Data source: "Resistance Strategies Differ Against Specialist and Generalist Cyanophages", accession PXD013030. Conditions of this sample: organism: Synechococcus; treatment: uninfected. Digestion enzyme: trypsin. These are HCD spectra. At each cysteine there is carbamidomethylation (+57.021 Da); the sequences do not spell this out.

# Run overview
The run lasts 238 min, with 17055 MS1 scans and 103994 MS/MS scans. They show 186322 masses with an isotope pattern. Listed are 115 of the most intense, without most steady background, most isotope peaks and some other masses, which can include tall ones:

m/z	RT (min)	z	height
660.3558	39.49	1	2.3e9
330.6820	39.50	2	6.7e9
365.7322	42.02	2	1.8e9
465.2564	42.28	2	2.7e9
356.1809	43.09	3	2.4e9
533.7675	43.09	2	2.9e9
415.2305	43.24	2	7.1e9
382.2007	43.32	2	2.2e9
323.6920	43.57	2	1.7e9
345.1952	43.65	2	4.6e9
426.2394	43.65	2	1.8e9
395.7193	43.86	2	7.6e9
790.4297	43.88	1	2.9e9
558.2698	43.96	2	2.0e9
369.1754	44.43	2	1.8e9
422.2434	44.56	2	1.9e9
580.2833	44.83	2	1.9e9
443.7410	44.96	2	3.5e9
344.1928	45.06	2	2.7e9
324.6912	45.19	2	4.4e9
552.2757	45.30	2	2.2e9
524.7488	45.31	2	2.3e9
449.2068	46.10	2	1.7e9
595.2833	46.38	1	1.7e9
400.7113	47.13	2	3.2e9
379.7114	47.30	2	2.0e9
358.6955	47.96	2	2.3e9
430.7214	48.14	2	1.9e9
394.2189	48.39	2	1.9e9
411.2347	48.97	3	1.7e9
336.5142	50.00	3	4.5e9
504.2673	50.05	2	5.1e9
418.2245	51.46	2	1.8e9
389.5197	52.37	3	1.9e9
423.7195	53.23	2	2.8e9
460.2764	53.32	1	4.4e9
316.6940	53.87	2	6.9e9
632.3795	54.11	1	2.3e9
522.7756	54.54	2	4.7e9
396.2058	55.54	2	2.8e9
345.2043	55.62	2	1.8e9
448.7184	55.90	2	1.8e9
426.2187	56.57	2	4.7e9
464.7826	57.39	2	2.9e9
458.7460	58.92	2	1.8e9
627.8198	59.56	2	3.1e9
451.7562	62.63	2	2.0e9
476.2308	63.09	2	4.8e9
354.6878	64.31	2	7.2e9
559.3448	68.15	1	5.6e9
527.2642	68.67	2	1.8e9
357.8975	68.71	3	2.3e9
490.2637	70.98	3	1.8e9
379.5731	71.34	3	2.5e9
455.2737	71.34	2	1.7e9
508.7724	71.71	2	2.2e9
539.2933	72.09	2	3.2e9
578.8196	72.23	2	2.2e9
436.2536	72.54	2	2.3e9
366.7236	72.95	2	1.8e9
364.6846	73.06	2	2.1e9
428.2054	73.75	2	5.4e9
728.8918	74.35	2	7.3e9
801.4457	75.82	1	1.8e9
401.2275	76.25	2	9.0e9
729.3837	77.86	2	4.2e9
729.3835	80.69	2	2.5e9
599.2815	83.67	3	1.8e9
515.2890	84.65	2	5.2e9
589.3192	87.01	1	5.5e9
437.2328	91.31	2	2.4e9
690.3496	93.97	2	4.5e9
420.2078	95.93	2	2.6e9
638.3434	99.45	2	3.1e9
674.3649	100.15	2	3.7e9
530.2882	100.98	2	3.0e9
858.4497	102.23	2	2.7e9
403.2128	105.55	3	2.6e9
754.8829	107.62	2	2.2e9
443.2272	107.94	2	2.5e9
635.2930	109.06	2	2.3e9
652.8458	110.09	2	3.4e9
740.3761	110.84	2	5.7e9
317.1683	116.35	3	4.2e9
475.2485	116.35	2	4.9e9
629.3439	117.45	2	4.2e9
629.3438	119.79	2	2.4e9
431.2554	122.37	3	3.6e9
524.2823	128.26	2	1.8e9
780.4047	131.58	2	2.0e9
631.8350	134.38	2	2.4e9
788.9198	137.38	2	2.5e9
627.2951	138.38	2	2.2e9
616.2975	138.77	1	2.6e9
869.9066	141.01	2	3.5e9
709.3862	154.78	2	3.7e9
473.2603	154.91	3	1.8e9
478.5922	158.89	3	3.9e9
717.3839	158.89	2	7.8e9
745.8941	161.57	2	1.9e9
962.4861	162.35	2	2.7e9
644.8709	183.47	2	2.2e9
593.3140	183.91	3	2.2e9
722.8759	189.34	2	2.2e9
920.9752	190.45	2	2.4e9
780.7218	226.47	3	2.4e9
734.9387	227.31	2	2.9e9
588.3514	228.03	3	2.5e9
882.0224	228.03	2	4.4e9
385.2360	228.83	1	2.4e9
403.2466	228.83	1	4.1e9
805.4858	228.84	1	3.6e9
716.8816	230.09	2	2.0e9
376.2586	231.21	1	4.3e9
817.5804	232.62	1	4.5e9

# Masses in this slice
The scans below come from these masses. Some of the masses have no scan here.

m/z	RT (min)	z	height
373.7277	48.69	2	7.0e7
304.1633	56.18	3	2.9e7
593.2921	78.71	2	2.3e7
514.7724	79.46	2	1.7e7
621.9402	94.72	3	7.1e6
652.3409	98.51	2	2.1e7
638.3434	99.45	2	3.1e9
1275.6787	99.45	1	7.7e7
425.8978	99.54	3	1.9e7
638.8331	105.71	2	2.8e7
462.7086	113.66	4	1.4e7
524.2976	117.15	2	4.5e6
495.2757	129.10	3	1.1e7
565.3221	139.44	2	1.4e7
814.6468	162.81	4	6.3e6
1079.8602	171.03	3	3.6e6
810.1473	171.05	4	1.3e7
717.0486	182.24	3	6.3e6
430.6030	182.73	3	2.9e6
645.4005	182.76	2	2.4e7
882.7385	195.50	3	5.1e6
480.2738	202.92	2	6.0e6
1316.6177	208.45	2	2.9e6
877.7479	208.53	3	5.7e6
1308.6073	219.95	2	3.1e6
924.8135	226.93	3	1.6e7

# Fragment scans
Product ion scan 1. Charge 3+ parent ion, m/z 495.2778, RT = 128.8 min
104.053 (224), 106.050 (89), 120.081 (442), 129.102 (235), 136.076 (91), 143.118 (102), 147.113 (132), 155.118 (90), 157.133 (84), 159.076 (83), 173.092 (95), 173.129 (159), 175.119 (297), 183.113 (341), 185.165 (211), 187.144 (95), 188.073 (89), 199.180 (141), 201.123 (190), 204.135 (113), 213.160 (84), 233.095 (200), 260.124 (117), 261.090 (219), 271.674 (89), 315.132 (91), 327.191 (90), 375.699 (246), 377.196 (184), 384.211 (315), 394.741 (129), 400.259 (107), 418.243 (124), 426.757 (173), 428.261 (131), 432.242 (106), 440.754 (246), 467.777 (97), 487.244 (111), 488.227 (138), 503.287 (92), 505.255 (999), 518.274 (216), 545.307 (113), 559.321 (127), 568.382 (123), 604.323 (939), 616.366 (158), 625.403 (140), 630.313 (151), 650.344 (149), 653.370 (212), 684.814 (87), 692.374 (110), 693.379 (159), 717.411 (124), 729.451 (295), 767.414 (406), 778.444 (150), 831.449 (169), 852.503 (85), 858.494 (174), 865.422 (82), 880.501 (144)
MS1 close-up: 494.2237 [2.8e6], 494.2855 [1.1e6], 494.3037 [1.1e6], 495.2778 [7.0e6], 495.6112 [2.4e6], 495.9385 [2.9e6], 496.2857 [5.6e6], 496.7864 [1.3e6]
Candidate: TGRLPQNLVQAMR
Match confidence: 0.99
Assignments: 104.053 is immonium M; 159.076 is b2; 175.119 is y1; 185.165 is internal-LV-CO; 213.160 is internal-LV; 327.191 is b6^2; 375.699 is b7-NH3^2; 377.196 is y3; 384.211 is b7^2; 428.261 is b4; 432.242 is b8-NH3^2; 440.754 is b8^2; 487.244 is y4-H2O; 488.227 is y4-NH3; 505.255 is y4; 545.307 is b10-H2O^2; 604.323 is y5; 653.370 is b6; 717.411 is y6; 767.414 is b7; 831.449 is y7; 852.503 is a8; 880.501 is b8

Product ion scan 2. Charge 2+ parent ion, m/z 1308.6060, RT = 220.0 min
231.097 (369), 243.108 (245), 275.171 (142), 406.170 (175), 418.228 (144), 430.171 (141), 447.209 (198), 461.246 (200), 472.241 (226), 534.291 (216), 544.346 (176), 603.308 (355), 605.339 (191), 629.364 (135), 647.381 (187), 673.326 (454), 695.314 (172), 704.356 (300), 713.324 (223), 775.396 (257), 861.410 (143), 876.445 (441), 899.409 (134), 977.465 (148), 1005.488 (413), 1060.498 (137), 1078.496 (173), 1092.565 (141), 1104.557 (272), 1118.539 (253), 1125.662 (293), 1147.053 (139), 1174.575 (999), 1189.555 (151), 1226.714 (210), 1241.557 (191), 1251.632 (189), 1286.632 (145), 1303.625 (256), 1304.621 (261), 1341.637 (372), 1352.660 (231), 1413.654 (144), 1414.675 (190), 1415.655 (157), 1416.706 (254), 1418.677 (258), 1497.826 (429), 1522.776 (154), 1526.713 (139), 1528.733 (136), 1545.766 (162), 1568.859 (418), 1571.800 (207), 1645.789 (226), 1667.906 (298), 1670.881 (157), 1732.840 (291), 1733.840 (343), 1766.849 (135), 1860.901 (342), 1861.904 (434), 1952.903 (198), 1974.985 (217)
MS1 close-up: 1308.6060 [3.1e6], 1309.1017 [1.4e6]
Candidate: TMCTFLGASTQ(+0.98)LEPEDLDLSMVR with an M+1 precursor
Match confidence: 0.70
Also possible: TMCTFLGASTQLEPEDLDLSMVR with an M+2 precursor, probability 0.05
The extra dalton could be deamidation or an isotope peak.
Assignments (best match): 605.339 is y5; 1060.498 is y9-NH3; 1174.575 is y10; 1303.625 is y11; 1304.621 is y11 iso1; 1416.706 is y12; 1528.733 is y13-NH3; 1545.766 is y13; 1733.840 is y15; 1861.904 is y17; 1974.985 is y18

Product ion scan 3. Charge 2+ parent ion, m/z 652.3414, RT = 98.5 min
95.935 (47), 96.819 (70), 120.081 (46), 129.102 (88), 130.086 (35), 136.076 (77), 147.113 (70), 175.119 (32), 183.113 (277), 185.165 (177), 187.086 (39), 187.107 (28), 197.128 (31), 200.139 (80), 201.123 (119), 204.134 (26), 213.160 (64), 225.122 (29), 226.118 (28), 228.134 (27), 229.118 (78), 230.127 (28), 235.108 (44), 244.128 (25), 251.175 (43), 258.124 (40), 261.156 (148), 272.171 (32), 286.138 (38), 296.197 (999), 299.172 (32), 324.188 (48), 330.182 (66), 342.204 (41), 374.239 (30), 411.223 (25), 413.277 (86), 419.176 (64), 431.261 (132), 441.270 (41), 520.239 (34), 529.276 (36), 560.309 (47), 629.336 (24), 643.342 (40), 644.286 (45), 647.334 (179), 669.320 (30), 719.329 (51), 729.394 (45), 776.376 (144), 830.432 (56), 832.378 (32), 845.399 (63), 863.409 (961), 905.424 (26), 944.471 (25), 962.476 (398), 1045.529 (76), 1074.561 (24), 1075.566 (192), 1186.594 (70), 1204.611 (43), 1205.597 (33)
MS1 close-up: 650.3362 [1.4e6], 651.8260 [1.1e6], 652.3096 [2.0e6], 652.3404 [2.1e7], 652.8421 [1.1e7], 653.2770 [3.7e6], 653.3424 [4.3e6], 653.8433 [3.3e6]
Candidate: VT(+27.99)LVSESEGLNK
Match confidence: 0.90
Assignments: 129.102 is y1-H2O; 130.086 is y1-NH3; 147.113 is y1; 185.165 is internal-LV-CO; 187.107 is internal-VS; 200.139 is internal-LN-CO; 201.123 is a2; 213.160 is internal-LV; 228.134 is internal-LN; 229.118 is b2; 244.128 is y2-NH3; 261.156 is y2; 324.188 is b3-H2O; 342.204 is b3; 374.239 is y3; 413.277 is a4; 431.261 is y4; 441.270 is b4; 529.276 is y10-H2O^2; 560.309 is y5; 643.342 is parent-H2O^2; 647.334 is y6; 776.376 is y7; 845.399 is y8-H2O; 863.409 is y8; 944.471 is y9-H2O; 962.476 is y9; 1075.566 is y10; 1186.594 is y11-H2O; 1204.611 is y11

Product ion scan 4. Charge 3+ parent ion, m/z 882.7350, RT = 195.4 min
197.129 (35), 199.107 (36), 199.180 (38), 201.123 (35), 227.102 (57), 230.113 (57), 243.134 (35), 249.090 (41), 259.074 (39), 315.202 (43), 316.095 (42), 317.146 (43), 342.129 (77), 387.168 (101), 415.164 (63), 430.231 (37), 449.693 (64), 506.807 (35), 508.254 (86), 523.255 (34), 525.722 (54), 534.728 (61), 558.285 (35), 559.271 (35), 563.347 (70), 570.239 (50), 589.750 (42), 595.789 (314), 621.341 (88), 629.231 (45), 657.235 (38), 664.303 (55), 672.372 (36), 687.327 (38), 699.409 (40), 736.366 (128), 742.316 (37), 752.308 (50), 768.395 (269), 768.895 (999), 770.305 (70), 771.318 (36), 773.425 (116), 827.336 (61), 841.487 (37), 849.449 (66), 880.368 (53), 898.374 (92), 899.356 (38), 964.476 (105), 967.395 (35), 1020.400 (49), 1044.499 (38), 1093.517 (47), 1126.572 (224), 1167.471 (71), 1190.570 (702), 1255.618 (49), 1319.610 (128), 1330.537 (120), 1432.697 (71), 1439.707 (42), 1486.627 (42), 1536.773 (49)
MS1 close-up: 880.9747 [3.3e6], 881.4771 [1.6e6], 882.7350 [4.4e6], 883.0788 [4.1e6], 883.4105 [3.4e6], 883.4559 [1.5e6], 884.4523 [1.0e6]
Candidate: TM(+15.99)CTFLGASTQLEPEDLDLSM(+15.99)VR
Match confidence: 0.90
Assignments: 249.090 is b2; 317.146 is internal-STQ; 342.129 is internal-PED; 430.231 is internal-STQL; 508.254 is y4; 570.239 is internal-PEDLD; 595.789 is y10^2; 621.341 is y5; 657.235 is b5; 736.366 is y6; 752.308 is b6-H2O; 827.336 is b7; 849.449 is y7; 880.368 is b8-H2O; 898.374 is b8; 964.476 is y8; 967.395 is b9-H2O; 1093.517 is y9; 1126.572 is y10-CH4SO; 1190.570 is y10; 1255.618 is y11-CH4SO; 1319.610 is y11; 1432.697 is y12

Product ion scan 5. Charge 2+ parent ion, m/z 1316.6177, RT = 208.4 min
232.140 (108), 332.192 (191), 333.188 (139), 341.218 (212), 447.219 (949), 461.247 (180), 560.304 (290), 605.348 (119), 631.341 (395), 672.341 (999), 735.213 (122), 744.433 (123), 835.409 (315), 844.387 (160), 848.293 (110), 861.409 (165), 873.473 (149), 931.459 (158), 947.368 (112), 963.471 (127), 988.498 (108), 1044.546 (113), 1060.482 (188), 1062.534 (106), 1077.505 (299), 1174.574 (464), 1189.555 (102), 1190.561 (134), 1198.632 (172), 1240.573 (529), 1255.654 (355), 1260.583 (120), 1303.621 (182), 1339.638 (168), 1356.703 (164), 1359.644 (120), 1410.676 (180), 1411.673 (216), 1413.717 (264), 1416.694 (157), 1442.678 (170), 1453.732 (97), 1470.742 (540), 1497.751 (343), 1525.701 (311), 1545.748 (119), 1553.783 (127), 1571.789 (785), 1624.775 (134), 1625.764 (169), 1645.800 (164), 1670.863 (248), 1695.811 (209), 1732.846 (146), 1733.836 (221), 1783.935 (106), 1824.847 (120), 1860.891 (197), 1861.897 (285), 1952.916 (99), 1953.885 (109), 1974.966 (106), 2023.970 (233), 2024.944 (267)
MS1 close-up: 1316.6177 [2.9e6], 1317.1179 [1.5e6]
Candidate: TM(+15.99)CTFLGASTQLEPEDLDLSMVR with an M+2 precursor
Match confidence: 0.85
Assignments: 605.348 is y5; 931.459 is y8-NH3; 1060.482 is y9-NH3; 1077.505 is y9; 1174.574 is y10; 1303.621 is y11; 1416.694 is y12; 1645.800 is y14; 1732.846 is y15; 1733.836 is y15 iso1; 1860.891 is y17; 1861.897 is y17 iso1

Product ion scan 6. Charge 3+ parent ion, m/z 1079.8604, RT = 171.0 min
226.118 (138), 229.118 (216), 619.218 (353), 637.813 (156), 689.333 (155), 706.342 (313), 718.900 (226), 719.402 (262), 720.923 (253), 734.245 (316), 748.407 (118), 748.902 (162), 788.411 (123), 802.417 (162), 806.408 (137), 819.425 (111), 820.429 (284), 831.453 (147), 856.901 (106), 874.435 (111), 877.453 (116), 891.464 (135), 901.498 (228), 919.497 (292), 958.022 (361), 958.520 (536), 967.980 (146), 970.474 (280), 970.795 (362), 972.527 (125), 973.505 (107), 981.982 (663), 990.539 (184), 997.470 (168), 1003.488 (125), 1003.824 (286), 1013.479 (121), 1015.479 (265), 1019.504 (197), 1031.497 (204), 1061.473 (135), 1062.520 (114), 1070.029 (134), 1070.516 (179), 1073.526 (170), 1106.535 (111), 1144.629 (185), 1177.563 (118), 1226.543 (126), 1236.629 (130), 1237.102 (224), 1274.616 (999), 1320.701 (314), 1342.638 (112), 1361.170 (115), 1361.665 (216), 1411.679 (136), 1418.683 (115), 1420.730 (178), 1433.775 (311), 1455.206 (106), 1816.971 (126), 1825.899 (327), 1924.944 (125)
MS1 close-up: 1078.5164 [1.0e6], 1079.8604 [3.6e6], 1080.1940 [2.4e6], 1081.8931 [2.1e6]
Candidate: VEVPQPDGSRFEEEILHPASPGSVYHMTK with an M+1 precursor
Match confidence: 0.90
Assignments: 229.118 is b2; 637.813 is y12^2; 706.342 is y13^2; 819.425 is y15^2; 856.901 is b15^2; 981.982 is b17^2; 1003.488 is y27^3; 1003.824 is y27^3 iso1; 1019.504 is y9; 1073.526 is parent-H2O^3; 1106.535 is y10; 1177.563 is y11; 1274.616 is y12; 1342.638 is y24^2; 1361.170 is b25^2; 1361.665 is b25^2 iso1; 1411.679 is y13; 1455.206 is y26^2; 1825.899 is b16

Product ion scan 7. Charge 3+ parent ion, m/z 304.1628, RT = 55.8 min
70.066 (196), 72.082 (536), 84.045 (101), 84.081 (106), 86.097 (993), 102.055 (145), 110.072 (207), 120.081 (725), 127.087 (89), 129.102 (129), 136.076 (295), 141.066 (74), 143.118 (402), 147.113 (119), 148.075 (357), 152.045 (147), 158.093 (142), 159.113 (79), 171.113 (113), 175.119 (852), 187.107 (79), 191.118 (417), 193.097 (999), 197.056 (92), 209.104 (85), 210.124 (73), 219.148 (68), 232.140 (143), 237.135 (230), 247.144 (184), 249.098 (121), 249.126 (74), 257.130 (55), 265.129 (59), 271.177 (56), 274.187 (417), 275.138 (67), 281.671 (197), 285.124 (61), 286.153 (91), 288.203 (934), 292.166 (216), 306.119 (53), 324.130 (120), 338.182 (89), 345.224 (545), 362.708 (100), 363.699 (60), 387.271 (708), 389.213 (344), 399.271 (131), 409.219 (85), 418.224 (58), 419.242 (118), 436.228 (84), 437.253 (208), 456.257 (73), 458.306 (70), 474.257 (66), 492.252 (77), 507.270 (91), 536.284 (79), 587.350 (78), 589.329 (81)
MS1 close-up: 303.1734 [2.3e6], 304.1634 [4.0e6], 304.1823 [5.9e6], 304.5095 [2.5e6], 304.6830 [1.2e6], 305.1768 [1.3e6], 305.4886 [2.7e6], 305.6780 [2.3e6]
Candidate: GEHLEGLR
Match confidence: 0.99
Assignments: 84.045 is immonium E-H2O; 86.097 is immonium L/I; 102.055 is immonium E; 110.072 is immonium H; 158.093 is y1-NH3; 175.119 is y1; 271.177 is y2-NH3; 288.203 is y2; 306.119 is b3-H2O; 324.130 is b3; 345.224 is y3; 362.708 is y6^2; 418.224 is y7-H2O^2; 456.257 is y4-H2O; 587.350 is y5

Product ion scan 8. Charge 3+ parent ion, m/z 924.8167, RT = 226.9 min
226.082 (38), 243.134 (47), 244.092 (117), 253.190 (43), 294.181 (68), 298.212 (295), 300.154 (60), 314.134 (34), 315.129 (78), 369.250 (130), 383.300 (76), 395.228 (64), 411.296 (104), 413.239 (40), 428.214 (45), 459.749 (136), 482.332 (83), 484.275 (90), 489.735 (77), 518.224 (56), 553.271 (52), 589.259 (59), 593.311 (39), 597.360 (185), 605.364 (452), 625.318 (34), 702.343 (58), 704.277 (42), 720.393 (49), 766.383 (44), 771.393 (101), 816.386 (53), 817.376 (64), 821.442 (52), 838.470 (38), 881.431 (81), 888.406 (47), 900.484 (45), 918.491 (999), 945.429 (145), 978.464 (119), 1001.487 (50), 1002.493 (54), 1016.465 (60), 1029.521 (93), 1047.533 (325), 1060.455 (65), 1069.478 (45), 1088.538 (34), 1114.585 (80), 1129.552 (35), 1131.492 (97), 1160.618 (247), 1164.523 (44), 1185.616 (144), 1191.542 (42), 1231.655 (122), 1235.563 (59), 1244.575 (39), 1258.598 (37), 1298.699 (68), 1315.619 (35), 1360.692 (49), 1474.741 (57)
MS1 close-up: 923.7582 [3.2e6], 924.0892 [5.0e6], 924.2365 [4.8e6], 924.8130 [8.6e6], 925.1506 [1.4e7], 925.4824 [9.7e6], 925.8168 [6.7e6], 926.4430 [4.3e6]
Candidate: IALIADPGSFEALNEALEPTDPLTFK
Match confidence: 0.99
Assignments: 226.082 is internal-NE-H2O; 243.134 is internal-LE; 244.092 is internal-NE; 294.181 is y2; 298.212 is b3; 300.154 is internal-IAD; 314.134 is internal-PTD; 315.129 is internal-NEA; 369.250 is internal-ALIA; 383.300 is a4; 395.228 is y3; 411.296 is b4; 413.239 is internal-LIAD; 428.214 is internal-EALN; 459.749 is y8^2; 482.332 is b5; 518.224 is internal-PGSFE; 589.259 is internal-PGSFEA; 597.360 is b6; 605.364 is y5; 625.318 is internal-PTDPLT; 720.393 is y6; 821.442 is y7; 838.470 is b9; 900.484 is y8-H2O; 918.491 is y8; 1002.493 is y18-H2O^2; 1029.521 is y9-H2O; 1047.533 is y9; 1088.538 is y20^2; 1114.585 is b11; 1160.618 is y10; 1185.616 is b12; 1231.655 is y11; 1298.699 is b13; 1360.692 is y12; 1474.741 is y13

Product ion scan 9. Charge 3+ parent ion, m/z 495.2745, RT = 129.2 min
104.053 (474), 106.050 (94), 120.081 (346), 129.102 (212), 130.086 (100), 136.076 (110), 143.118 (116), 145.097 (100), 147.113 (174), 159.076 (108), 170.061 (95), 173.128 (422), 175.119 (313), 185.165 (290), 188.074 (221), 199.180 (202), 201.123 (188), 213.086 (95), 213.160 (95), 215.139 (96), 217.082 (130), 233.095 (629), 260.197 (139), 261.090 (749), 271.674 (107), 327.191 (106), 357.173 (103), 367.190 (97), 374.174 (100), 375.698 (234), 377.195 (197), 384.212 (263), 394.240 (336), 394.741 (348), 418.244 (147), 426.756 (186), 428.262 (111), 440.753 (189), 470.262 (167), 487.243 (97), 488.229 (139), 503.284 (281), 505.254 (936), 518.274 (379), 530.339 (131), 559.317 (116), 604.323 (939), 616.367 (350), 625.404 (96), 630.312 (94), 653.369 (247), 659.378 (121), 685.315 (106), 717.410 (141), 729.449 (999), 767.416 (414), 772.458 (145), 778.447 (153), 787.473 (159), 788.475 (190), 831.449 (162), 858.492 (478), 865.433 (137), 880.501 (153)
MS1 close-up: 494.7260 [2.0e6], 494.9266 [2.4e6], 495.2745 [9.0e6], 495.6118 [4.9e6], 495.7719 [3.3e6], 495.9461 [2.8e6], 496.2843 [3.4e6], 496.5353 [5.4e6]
Same precursor as scan 1 and at about the same time. Shared peaks include scan 1's b8, b8^2, y1, y3, y4, y5, y6 and y7.
Candidate: TGRLPQNLVQAMR
Match confidence: 0.99
Assignments: 104.053 is immonium M; 159.076 is b2; 175.119 is y1; 327.191 is b6^2; 375.698 is b7-NH3^2; 377.195 is y3; 384.212 is b7^2; 428.262 is b4; 440.753 is b8^2; 487.243 is y4-H2O; 488.229 is y4-NH3; 505.254 is y4; 604.323 is y5; 653.369 is b6; 717.410 is y6; 767.416 is b7; 831.449 is y7; 880.501 is b8
Probably mixed in: MELINEIK (2+), giving 147.113 is y1; 260.197 is y2; 261.090 is b2; 374.174 is b3; 503.284 is y4; 616.367 is y5; 729.449 is y6; 858.492 is y7

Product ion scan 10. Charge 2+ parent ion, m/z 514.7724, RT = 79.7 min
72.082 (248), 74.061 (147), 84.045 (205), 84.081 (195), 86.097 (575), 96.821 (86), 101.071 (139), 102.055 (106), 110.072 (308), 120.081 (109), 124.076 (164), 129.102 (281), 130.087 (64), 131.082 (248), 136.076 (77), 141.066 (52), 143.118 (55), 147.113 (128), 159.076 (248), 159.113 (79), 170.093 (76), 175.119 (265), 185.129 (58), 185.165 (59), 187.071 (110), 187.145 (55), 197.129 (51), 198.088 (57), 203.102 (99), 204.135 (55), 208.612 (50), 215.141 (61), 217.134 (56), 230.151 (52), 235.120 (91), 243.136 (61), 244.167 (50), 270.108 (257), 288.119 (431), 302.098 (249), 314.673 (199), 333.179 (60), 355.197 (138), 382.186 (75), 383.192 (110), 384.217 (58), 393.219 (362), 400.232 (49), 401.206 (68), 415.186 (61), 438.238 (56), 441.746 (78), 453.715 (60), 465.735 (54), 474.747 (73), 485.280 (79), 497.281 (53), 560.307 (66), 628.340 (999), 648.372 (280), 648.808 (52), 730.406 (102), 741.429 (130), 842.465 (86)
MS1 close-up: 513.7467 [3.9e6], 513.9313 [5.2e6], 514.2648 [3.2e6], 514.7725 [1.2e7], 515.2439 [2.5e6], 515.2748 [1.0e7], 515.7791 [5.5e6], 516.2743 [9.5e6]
Candidate: ADTLPQVER
Match confidence: 0.95
Assignments: 72.082 is immonium V; 74.061 is immonium T; 84.045 is immonium E-H2O; 86.097 is immonium L/I; 101.071 is immonium Q; 102.055 is immonium E; 159.076 is a2; 175.119 is y1; 187.071 is b2; 187.145 is internal-TL-CO; 197.129 is internal-TL-H2O; 215.141 is internal-TL; 270.108 is b3-H2O; 288.119 is b3; 314.673 is y5^2; 383.192 is b4-H2O; 401.206 is b4; 628.340 is y5; 741.429 is y6; 842.465 is y7

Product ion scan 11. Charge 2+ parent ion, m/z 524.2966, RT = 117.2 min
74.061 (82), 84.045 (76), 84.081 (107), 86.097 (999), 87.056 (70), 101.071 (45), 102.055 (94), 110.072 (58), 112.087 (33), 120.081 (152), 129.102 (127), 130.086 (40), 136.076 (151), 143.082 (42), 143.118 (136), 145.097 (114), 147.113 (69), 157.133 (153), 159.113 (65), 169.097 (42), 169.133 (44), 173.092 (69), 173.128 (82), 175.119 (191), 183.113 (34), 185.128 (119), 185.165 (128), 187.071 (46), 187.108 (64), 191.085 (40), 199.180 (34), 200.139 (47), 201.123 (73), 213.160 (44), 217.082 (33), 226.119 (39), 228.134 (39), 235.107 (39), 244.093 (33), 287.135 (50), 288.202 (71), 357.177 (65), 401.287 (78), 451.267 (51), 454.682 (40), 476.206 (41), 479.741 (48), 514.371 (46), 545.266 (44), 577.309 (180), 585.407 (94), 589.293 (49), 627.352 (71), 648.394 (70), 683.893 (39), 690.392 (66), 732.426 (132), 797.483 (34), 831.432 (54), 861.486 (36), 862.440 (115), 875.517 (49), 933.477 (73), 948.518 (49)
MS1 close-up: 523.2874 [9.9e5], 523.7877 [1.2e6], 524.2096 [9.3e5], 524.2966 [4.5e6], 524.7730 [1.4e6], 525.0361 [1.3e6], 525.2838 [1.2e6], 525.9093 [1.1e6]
Candidate: VSEM(+15.99)ALLLR
Match confidence: 0.99
Assignments: 84.045 is immonium E-H2O; 86.097 is immonium L/I; 102.055 is immonium E; 112.087 is immonium R-NH3; 159.113 is a2; 169.097 is b2-H2O; 175.119 is y1; 187.108 is b2; 288.202 is y2; 401.287 is y3; 514.371 is y4; 585.407 is y5; 797.483 is y7-CH4SO; 861.486 is y7; 948.518 is y8
Probably mixed in: IAGDLPASFR (2+), giving 185.128 is b2; 357.177 is b4; 577.309 is y5; 690.392 is y6; 862.440 is y8; 933.477 is y9

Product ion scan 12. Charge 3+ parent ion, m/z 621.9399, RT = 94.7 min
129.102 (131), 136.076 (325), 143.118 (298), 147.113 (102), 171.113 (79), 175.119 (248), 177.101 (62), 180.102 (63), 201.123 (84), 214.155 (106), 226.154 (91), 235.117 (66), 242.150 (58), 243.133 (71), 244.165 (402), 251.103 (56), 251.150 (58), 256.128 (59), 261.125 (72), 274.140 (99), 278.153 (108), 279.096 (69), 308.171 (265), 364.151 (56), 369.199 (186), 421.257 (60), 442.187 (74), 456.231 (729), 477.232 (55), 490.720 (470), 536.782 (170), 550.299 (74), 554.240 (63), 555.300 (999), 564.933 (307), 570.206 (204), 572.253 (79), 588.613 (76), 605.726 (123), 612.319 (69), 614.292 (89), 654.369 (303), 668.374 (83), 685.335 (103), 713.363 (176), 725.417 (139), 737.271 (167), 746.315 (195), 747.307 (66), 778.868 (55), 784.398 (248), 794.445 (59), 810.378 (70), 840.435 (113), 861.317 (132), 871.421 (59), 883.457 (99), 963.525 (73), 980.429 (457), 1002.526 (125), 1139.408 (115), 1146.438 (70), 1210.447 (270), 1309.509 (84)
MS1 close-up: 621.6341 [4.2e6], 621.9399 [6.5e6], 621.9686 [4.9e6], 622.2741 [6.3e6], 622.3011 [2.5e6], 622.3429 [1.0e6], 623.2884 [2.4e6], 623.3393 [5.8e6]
Candidate: GFM(+15.99)HQEDYDAVVSGHR
Match confidence: 0.99
Assignments: 136.076 is immonium Y; 175.119 is y1; 177.101 is a2; 251.103 is internal-DY-CO; 278.153 is y5^2; 279.096 is internal-DY; 369.199 is y3; 456.231 is y4; 555.300 is y5; 570.206 is b9^2; 605.726 is b10^2; 654.369 is y6; 840.435 is y8; 861.317 is b7; 1139.408 is b9; 1210.447 is b10; 1309.509 is b11
Probably mixed in: VAHLEYAVPHDEEEPK (3+), giving 147.113 is y1; 171.113 is b2; 244.165 is y2; 308.171 is b3; 421.257 is b4; 550.299 is b5; 713.363 is b6; 746.315 is y6; 784.398 is b7; 980.429 is y8

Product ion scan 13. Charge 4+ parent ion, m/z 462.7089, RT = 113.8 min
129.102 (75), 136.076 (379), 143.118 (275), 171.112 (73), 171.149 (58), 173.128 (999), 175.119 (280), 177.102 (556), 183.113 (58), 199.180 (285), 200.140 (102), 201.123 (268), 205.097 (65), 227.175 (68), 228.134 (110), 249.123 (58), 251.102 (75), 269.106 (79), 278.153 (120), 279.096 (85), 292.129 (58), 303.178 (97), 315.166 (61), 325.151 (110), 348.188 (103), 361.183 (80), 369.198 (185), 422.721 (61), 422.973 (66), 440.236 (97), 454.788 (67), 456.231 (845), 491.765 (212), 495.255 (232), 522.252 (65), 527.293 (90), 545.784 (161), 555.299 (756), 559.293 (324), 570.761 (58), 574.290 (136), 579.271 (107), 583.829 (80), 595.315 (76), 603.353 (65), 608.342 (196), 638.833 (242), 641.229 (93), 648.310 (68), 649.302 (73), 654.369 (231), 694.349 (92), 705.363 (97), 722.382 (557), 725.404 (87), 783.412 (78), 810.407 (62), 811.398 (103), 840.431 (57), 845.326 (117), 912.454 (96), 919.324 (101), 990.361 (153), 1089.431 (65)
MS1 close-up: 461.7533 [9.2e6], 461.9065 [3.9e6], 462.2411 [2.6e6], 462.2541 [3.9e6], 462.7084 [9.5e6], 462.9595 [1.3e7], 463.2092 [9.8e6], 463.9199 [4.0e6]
Relative to scan 12, this peptide measures about 15.99 Da lighter. Recurring here: that scan's y1, y3, y4, y5, y5^2, y6 and y8. Moved by the same mass: that scan's b7 to 845.326.
Candidate: GFMHQEDYDAVVSGHR
Match confidence: 0.99
Assignments: 136.076 is immonium Y; 175.119 is y1; 177.102 is a2; 205.097 is b2; 278.153 is y5^2; 292.129 is b5-H2O^2; 369.198 is y3; 456.231 is y4; 555.299 is y5; 654.369 is y6; 725.404 is y7; 840.431 is y8; 845.326 is b7
Probably mixed in: SLNIFNSK (2+), giving 201.123 is b2; 315.166 is b3; 348.188 is y3; 495.255 is y4; 608.342 is y5; 722.382 is y6

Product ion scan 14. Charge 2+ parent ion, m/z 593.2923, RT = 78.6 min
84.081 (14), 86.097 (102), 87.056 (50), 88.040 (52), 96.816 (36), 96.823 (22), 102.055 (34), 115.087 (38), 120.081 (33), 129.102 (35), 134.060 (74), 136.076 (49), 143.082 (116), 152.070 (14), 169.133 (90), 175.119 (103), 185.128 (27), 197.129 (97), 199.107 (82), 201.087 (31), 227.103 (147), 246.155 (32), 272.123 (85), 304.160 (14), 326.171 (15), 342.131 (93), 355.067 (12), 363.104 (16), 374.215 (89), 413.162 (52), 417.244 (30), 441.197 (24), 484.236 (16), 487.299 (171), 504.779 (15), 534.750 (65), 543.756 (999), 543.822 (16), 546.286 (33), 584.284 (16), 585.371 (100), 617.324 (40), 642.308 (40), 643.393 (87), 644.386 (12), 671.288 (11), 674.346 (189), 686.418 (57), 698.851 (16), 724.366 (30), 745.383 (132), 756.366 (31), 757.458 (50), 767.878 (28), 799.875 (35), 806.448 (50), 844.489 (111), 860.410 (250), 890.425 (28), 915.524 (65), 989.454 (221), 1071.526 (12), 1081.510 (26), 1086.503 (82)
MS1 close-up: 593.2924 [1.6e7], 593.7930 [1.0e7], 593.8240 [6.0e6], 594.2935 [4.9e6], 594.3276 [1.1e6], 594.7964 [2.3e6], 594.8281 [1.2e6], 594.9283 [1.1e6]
Candidate: VPEDAGAELER
Match confidence: 0.99
Assignments: 86.097 is immonium L/I; 88.040 is immonium D; 102.055 is immonium E; 169.133 is a2; 175.119 is y1; 197.129 is b2; 199.107 is internal-PE-CO; 201.087 is internal-AE; 227.103 is internal-PE; 304.160 is y2; 326.171 is b3; 342.131 is internal-PED; 417.244 is y3; 441.197 is b4; 534.750 is y10-H2O^2; 543.756 is y10^2; 546.286 is y4; 584.284 is parent-H2O^2; 617.324 is y5; 674.346 is y6; 745.383 is y7; 860.410 is y8; 989.454 is y9; 1086.503 is y10
Probably mixed in: AAEASATPLTVR (2+), giving 143.082 is b2; 272.123 is b3; 585.371 is y5; 686.418 is y6; 757.458 is y7; 844.489 is y8; 915.524 is y9

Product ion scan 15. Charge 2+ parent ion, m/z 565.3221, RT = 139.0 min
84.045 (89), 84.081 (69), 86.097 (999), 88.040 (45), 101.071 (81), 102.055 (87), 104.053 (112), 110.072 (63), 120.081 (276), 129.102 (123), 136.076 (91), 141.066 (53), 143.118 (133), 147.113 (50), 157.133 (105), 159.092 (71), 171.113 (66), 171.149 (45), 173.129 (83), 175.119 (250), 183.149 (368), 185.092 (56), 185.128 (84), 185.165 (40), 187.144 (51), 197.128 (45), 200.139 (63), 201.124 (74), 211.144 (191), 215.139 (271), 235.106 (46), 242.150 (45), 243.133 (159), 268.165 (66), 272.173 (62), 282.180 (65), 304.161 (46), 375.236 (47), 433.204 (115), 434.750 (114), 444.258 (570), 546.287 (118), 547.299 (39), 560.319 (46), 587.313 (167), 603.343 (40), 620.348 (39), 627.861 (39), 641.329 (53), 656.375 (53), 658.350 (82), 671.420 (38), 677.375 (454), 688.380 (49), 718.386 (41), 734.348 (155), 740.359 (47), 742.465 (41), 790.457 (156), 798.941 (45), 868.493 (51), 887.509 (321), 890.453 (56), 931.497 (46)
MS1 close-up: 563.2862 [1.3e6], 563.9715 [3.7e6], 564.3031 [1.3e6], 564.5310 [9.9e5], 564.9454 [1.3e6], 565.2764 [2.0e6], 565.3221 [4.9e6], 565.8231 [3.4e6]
Candidate: LEPLGFQVAR
Match confidence: 0.99
Assignments: 84.045 is immonium E-H2O; 86.097 is immonium L/I; 101.071 is immonium Q; 102.055 is immonium E; 120.081 is immonium F; 143.118 is internal-LG-CO; 171.113 is internal-LG; 175.119 is y1; 183.149 is internal-PL-CO; 211.144 is internal-PL; 215.139 is a2; 243.133 is b2; 268.165 is internal-PLG; 444.258 is y8^2; 620.348 is y5; 677.375 is y6; 790.457 is y7; 887.509 is y8

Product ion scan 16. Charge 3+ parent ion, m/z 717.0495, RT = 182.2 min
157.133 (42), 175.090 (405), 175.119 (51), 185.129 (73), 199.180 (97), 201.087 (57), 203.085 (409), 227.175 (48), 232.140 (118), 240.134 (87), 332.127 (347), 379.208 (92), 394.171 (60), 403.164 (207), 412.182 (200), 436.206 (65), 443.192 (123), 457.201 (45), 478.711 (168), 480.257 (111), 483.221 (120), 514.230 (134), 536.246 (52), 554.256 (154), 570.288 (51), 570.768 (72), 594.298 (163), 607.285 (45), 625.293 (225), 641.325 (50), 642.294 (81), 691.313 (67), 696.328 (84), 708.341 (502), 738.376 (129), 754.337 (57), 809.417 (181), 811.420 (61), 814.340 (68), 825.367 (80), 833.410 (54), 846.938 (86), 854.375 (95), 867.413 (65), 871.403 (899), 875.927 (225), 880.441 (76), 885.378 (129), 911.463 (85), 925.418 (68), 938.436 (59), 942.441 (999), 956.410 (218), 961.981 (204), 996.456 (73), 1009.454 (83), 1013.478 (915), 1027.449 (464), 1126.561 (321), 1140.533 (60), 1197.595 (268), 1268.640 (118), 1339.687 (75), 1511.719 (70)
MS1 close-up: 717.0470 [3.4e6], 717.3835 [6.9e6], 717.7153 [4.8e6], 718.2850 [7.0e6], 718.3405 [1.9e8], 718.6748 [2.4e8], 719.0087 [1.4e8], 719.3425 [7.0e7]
Candidate: LLTEAYENRDEVALIPFR
Match confidence: 0.75
Assignments: 175.119 is y1; 199.180 is a2; 227.175 is b2; 708.341 is b12-H2O^2; 811.420 is y13^2; 846.938 is y14^2; 911.463 is y15^2; 961.981 is y16^2

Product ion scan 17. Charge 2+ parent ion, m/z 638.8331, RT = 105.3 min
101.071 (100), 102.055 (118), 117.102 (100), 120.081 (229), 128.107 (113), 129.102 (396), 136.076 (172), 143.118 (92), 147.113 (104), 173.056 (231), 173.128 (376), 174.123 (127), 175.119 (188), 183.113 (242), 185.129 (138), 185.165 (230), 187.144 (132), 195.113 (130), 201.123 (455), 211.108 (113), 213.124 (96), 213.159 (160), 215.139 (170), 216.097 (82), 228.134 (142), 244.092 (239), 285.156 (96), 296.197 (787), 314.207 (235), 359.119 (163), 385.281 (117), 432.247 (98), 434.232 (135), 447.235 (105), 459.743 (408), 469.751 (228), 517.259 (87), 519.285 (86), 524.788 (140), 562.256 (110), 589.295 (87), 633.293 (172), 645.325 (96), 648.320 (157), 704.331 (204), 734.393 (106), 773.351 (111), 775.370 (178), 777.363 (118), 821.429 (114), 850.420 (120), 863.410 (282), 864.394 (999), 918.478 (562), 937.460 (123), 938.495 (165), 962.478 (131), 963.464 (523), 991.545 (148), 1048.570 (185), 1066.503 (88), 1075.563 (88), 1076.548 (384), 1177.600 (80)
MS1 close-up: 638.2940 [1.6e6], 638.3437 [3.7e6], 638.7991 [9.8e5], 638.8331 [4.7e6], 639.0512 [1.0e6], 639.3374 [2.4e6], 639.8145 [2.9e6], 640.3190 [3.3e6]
Candidate: VTLVSESEGLN(+0.98)K
Match confidence: 0.95
Assignments: 102.055 is immonium E; 129.102 is y1-H2O; 147.113 is y1; 173.128 is a2; 183.113 is b2-H2O; 201.123 is b2; 296.197 is b3-H2O; 314.207 is b3; 432.247 is y4; 589.295 is y11^2; 648.320 is y6; 777.363 is y7; 864.394 is y8; 963.464 is y9; 1076.548 is y10; 1177.600 is y11

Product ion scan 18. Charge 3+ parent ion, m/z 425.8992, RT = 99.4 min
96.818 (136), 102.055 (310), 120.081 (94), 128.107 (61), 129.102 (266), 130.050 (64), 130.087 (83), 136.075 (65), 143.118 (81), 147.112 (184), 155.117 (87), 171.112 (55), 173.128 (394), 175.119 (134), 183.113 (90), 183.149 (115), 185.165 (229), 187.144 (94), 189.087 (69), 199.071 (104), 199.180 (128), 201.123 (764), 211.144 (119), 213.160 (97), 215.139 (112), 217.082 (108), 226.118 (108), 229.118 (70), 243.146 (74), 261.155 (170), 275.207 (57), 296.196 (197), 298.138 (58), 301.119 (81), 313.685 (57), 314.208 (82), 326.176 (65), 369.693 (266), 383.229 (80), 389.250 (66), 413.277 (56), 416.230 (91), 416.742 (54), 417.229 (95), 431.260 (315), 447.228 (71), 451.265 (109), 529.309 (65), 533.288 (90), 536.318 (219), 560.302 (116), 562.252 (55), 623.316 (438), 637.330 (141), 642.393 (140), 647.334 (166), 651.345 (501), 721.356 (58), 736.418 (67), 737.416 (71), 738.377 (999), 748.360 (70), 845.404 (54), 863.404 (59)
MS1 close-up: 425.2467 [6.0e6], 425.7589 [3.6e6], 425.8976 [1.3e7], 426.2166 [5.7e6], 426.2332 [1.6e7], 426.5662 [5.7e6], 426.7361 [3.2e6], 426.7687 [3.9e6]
Relative to scan 17, this peptide measures about 0.98 Da lighter. The peaks in common include scan 17's b2, b3 and y1. Moved by the same mass: scan 17's y4 to 431.260, y6 to 647.334, y8 to 863.404.
Candidate: VTLVSESEGLNK
Match confidence: 0.99
Assignments: 102.055 is immonium E; 129.102 is y1-H2O; 130.087 is y1-NH3; 147.112 is y1; 173.128 is a2; 183.113 is b2-H2O; 201.123 is b2; 243.146 is y2-H2O; 261.155 is y2; 296.196 is b3-H2O; 314.208 is b3; 413.277 is b4; 431.260 is y4; 560.302 is y5; 647.334 is y6; 845.404 is y8-H2O; 863.404 is y8

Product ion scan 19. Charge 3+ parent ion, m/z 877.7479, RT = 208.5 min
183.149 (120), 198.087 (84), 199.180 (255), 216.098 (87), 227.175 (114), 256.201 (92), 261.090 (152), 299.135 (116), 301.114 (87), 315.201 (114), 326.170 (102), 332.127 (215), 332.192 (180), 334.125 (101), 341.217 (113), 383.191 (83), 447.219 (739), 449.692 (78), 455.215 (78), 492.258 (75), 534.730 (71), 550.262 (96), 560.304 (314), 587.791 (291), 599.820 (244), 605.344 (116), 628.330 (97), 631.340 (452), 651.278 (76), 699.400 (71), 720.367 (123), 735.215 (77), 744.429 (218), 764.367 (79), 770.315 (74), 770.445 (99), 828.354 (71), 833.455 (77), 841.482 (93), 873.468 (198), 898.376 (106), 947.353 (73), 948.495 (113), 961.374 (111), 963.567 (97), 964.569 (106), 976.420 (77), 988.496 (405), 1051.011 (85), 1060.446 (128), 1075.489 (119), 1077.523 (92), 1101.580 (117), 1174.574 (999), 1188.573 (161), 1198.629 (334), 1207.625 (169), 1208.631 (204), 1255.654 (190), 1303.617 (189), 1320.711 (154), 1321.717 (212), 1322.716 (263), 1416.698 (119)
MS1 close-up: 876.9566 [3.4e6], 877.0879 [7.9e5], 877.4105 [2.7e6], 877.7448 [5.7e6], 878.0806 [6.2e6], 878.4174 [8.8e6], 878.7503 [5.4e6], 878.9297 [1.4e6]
Candidate: TM(+15.99)CTFLGASTQLEPEDLDLSMVR with an M+1 precursor
Match confidence: 0.98
Assignments: 198.087 is internal-GAS-H2O; 216.098 is internal-GAS; 455.215 is internal-PEDL; 492.258 is y4; 587.791 is y10^2; 605.344 is y5; 720.367 is y6; 764.367 is y13-NH3^2; 770.315 is b6; 833.455 is y7; 898.376 is b8; 1077.523 is y9; 1174.574 is y10; 1303.617 is y11; 1416.698 is y12

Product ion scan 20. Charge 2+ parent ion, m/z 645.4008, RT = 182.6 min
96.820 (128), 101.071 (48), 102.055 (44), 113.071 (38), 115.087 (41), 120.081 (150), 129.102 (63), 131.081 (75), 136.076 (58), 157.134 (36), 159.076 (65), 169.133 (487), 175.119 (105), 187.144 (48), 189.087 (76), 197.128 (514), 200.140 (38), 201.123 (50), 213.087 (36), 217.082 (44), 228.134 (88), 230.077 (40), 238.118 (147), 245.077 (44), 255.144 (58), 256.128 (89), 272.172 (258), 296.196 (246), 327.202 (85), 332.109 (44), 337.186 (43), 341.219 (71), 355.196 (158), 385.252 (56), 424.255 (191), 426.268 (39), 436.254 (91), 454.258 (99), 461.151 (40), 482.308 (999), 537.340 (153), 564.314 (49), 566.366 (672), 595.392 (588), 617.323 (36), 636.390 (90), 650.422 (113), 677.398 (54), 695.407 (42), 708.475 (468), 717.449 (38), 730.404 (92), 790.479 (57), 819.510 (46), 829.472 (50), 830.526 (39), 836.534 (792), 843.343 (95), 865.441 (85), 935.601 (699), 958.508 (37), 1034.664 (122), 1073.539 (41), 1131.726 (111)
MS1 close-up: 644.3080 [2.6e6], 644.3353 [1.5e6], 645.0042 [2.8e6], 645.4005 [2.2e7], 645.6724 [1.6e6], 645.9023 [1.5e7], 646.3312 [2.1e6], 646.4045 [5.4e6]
Candidate: GTPVVQLLPIPR
Match confidence: 0.99
Assignments: 101.071 is immonium Q; 131.081 is a2; 159.076 is b2; 169.133 is internal-PV-CO; 175.119 is y1; 197.128 is internal-PV; 228.134 is a3; 238.118 is b3-H2O; 255.144 is y2-NH3; 256.128 is b3; 272.172 is y2; 296.196 is internal-PVV; 327.202 is a4; 337.186 is b4-H2O; 341.219 is internal-VQL; 355.196 is b4; 385.252 is y3; 424.255 is internal-PVVQ; 436.254 is b5-H2O; 482.308 is y4; 537.340 is internal-PVVQL; 564.314 is b6-H2O; 566.366 is y10^2; 595.392 is y5; 636.390 is parent-H2O^2; 650.422 is internal-PVVQLL; 677.398 is b7-H2O; 695.407 is b7; 708.475 is y6; 790.479 is b8-H2O; 819.510 is y7-NH3; 836.534 is y7; 935.601 is y8; 1034.664 is y9; 1131.726 is y10

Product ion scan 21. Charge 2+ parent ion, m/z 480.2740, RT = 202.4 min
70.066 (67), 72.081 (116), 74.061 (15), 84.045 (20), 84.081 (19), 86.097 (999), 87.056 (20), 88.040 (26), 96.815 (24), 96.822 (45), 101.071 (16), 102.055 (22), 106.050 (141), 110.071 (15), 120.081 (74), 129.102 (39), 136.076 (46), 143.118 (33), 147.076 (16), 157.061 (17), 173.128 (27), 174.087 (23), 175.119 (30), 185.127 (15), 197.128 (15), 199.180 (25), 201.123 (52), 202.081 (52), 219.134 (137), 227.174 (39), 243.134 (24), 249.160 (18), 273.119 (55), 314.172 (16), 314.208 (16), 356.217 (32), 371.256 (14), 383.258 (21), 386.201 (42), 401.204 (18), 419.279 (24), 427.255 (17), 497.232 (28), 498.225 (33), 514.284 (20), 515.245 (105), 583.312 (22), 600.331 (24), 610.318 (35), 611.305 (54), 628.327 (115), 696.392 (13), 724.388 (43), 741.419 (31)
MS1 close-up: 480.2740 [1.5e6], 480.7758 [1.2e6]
Candidate: NSALEILLS
Match confidence: 0.99
Assignments: 84.045 is immonium E-H2O; 86.097 is immonium L/I; 87.056 is a1; 88.040 is y1-H2O; 102.055 is immonium E; 106.050 is y1; 174.087 is a2; 185.127 is internal-AL; 199.180 is internal-IL-CO; 201.123 is y2-H2O; 202.081 is b2; 219.134 is y2; 227.174 is internal-IL; 243.134 is internal-LE; 273.119 is b3; 314.172 is internal-ALE; 314.208 is y3-H2O; 356.217 is internal-LEI; 386.201 is b4; 401.204 is internal-SALE; 427.255 is internal-ALEI; 497.232 is b5-H2O; 498.225 is b5-NH3; 515.245 is b5; 600.331 is a6; 610.318 is b6-H2O; 611.305 is b6-NH3; 628.327 is b6; 724.388 is b7-NH3; 741.419 is b7

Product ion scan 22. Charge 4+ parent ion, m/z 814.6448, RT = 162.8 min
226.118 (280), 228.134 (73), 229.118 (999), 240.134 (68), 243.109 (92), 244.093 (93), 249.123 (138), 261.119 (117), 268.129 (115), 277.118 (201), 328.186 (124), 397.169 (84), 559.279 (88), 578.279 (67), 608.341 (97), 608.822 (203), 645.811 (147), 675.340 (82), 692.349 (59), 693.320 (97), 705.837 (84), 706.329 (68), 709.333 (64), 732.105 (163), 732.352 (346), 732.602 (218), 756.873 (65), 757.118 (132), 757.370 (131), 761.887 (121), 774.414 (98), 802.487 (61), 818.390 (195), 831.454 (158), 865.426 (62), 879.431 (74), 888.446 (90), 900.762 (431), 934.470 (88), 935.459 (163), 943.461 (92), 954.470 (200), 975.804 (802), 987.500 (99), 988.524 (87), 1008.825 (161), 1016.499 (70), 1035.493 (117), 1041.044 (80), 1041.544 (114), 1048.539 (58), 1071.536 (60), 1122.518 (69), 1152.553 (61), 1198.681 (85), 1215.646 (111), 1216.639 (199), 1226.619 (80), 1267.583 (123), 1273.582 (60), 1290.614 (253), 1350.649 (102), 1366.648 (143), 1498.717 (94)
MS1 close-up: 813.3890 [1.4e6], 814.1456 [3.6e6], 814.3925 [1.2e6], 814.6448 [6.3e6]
Candidate: VEVPQPDGSRFEEEILHPASP(+15.99)GSVYHMTK with an M+3 precursor
Match confidence: 0.60
Also possible: VEVPQPDGSRFEEEILHPASPGSVYHM(+15.99)TK with an M+3 precursor, probability 0.15; VEVPQ(+0.98)PDGSRFEEEILHPASPGSVYHM(+15.99)TK with an M+2 precursor, probability 0.10
Assignments (best match): 229.118 is b2; 328.186 is b3; 645.811 is y12^2; 705.837 is y13-NH3^2; 732.105 is y26^4; 732.352 is y26^4 iso1; 732.602 is y26^4 iso2; 756.873 is y27^4; 757.118 is y27^4 iso1; 757.370 is y27^4 iso2; 761.887 is y14-H2O^2; 865.426 is y7; 900.762 is y24^3; 943.461 is y25^3; 975.804 is y26^3; 1008.825 is y27^3; 1035.493 is y9; 1122.518 is y10; 1273.582 is y12-NH3; 1290.614 is y12; 1350.649 is y24^2

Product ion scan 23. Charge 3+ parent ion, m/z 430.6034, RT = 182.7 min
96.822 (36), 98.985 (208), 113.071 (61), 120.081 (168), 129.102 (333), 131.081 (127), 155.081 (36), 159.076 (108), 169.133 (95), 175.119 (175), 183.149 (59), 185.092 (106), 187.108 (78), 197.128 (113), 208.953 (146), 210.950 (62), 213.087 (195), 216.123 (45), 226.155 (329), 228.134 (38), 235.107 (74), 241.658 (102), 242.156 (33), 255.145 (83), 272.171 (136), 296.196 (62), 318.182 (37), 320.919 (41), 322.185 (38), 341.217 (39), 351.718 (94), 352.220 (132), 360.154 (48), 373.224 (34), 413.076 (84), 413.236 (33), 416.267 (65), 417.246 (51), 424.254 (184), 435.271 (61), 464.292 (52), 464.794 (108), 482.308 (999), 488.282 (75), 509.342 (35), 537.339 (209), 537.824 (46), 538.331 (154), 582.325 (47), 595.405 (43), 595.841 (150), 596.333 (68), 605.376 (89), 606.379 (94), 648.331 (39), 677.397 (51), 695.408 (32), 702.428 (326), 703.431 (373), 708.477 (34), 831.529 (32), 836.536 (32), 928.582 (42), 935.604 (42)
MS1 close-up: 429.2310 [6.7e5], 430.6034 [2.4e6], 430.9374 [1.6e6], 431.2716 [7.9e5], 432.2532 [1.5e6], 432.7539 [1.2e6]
Same neutral mass as scan 20, at another charge and at about the same time. Shared peaks include scan 20's b2, b7, y1, y2, y4, y6, y7 and y8.
Candidate: GTPVVQLLPIPR
Match confidence: 0.99
Assignments: 131.081 is a2; 159.076 is b2; 175.119 is y1; 228.134 is a3; 241.658 is y4^2; 255.145 is y2-NH3; 272.171 is y2; 296.196 is internal-PVV; 341.217 is internal-VQL; 424.254 is internal-PVVQ; 482.308 is y4; 537.339 is internal-PVVQL; 582.325 is b6; 677.397 is b7-H2O; 695.408 is b7; 708.477 is y6; 836.536 is y7; 935.604 is y8

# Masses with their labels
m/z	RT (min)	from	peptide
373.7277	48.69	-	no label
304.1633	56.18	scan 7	GEHLEGLR
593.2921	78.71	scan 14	VPEDAGAELER
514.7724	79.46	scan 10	ADTLPQVER
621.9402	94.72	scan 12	GFM(+15.99)HQEDYDAVVSGHR
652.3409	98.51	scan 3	VT(+27.99)LVSESEGLNK
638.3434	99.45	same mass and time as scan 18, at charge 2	VTLVSESEGLNK
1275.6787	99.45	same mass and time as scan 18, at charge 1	VTLVSESEGLNK
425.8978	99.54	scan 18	VTLVSESEGLNK
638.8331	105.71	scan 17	VTLVSESEGLN(+0.98)K
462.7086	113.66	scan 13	GFMHQEDYDAVVSGHR
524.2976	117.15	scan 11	VSEM(+15.99)ALLLR
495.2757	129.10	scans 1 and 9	TGRLPQNLVQAMR
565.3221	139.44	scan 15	LEPLGFQVAR
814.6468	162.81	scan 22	VEVPQPDGSRFEEEILHPASP(+15.99)GSVYHMTK with an M+3 precursor (modification uncertain)
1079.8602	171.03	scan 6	VEVPQPDGSRFEEEILHPASPGSVYHMTK with an M+1 precursor
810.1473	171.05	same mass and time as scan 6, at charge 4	VEVPQPDGSRFEEEILHPASPGSVYHMTK with an M+1 precursor
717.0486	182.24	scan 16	LLTEAYENRDEVALIPFR (uncertain)
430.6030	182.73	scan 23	GTPVVQLLPIPR
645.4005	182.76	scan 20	GTPVVQLLPIPR
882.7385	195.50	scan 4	TM(+15.99)CTFLGASTQLEPEDLDLSM(+15.99)VR
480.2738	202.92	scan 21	NSALEILLS
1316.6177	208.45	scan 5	TM(+15.99)CTFLGASTQLEPEDLDLSMVR with an M+2 precursor
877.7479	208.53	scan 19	TM(+15.99)CTFLGASTQLEPEDLDLSMVR with an M+1 precursor
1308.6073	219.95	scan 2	TMCTFLGASTQ(+0.98)LEPEDLDLSMVR with an M+1 precursor (uncertain)
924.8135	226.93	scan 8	IALIADPGSFEALNEALEPTDPLTFK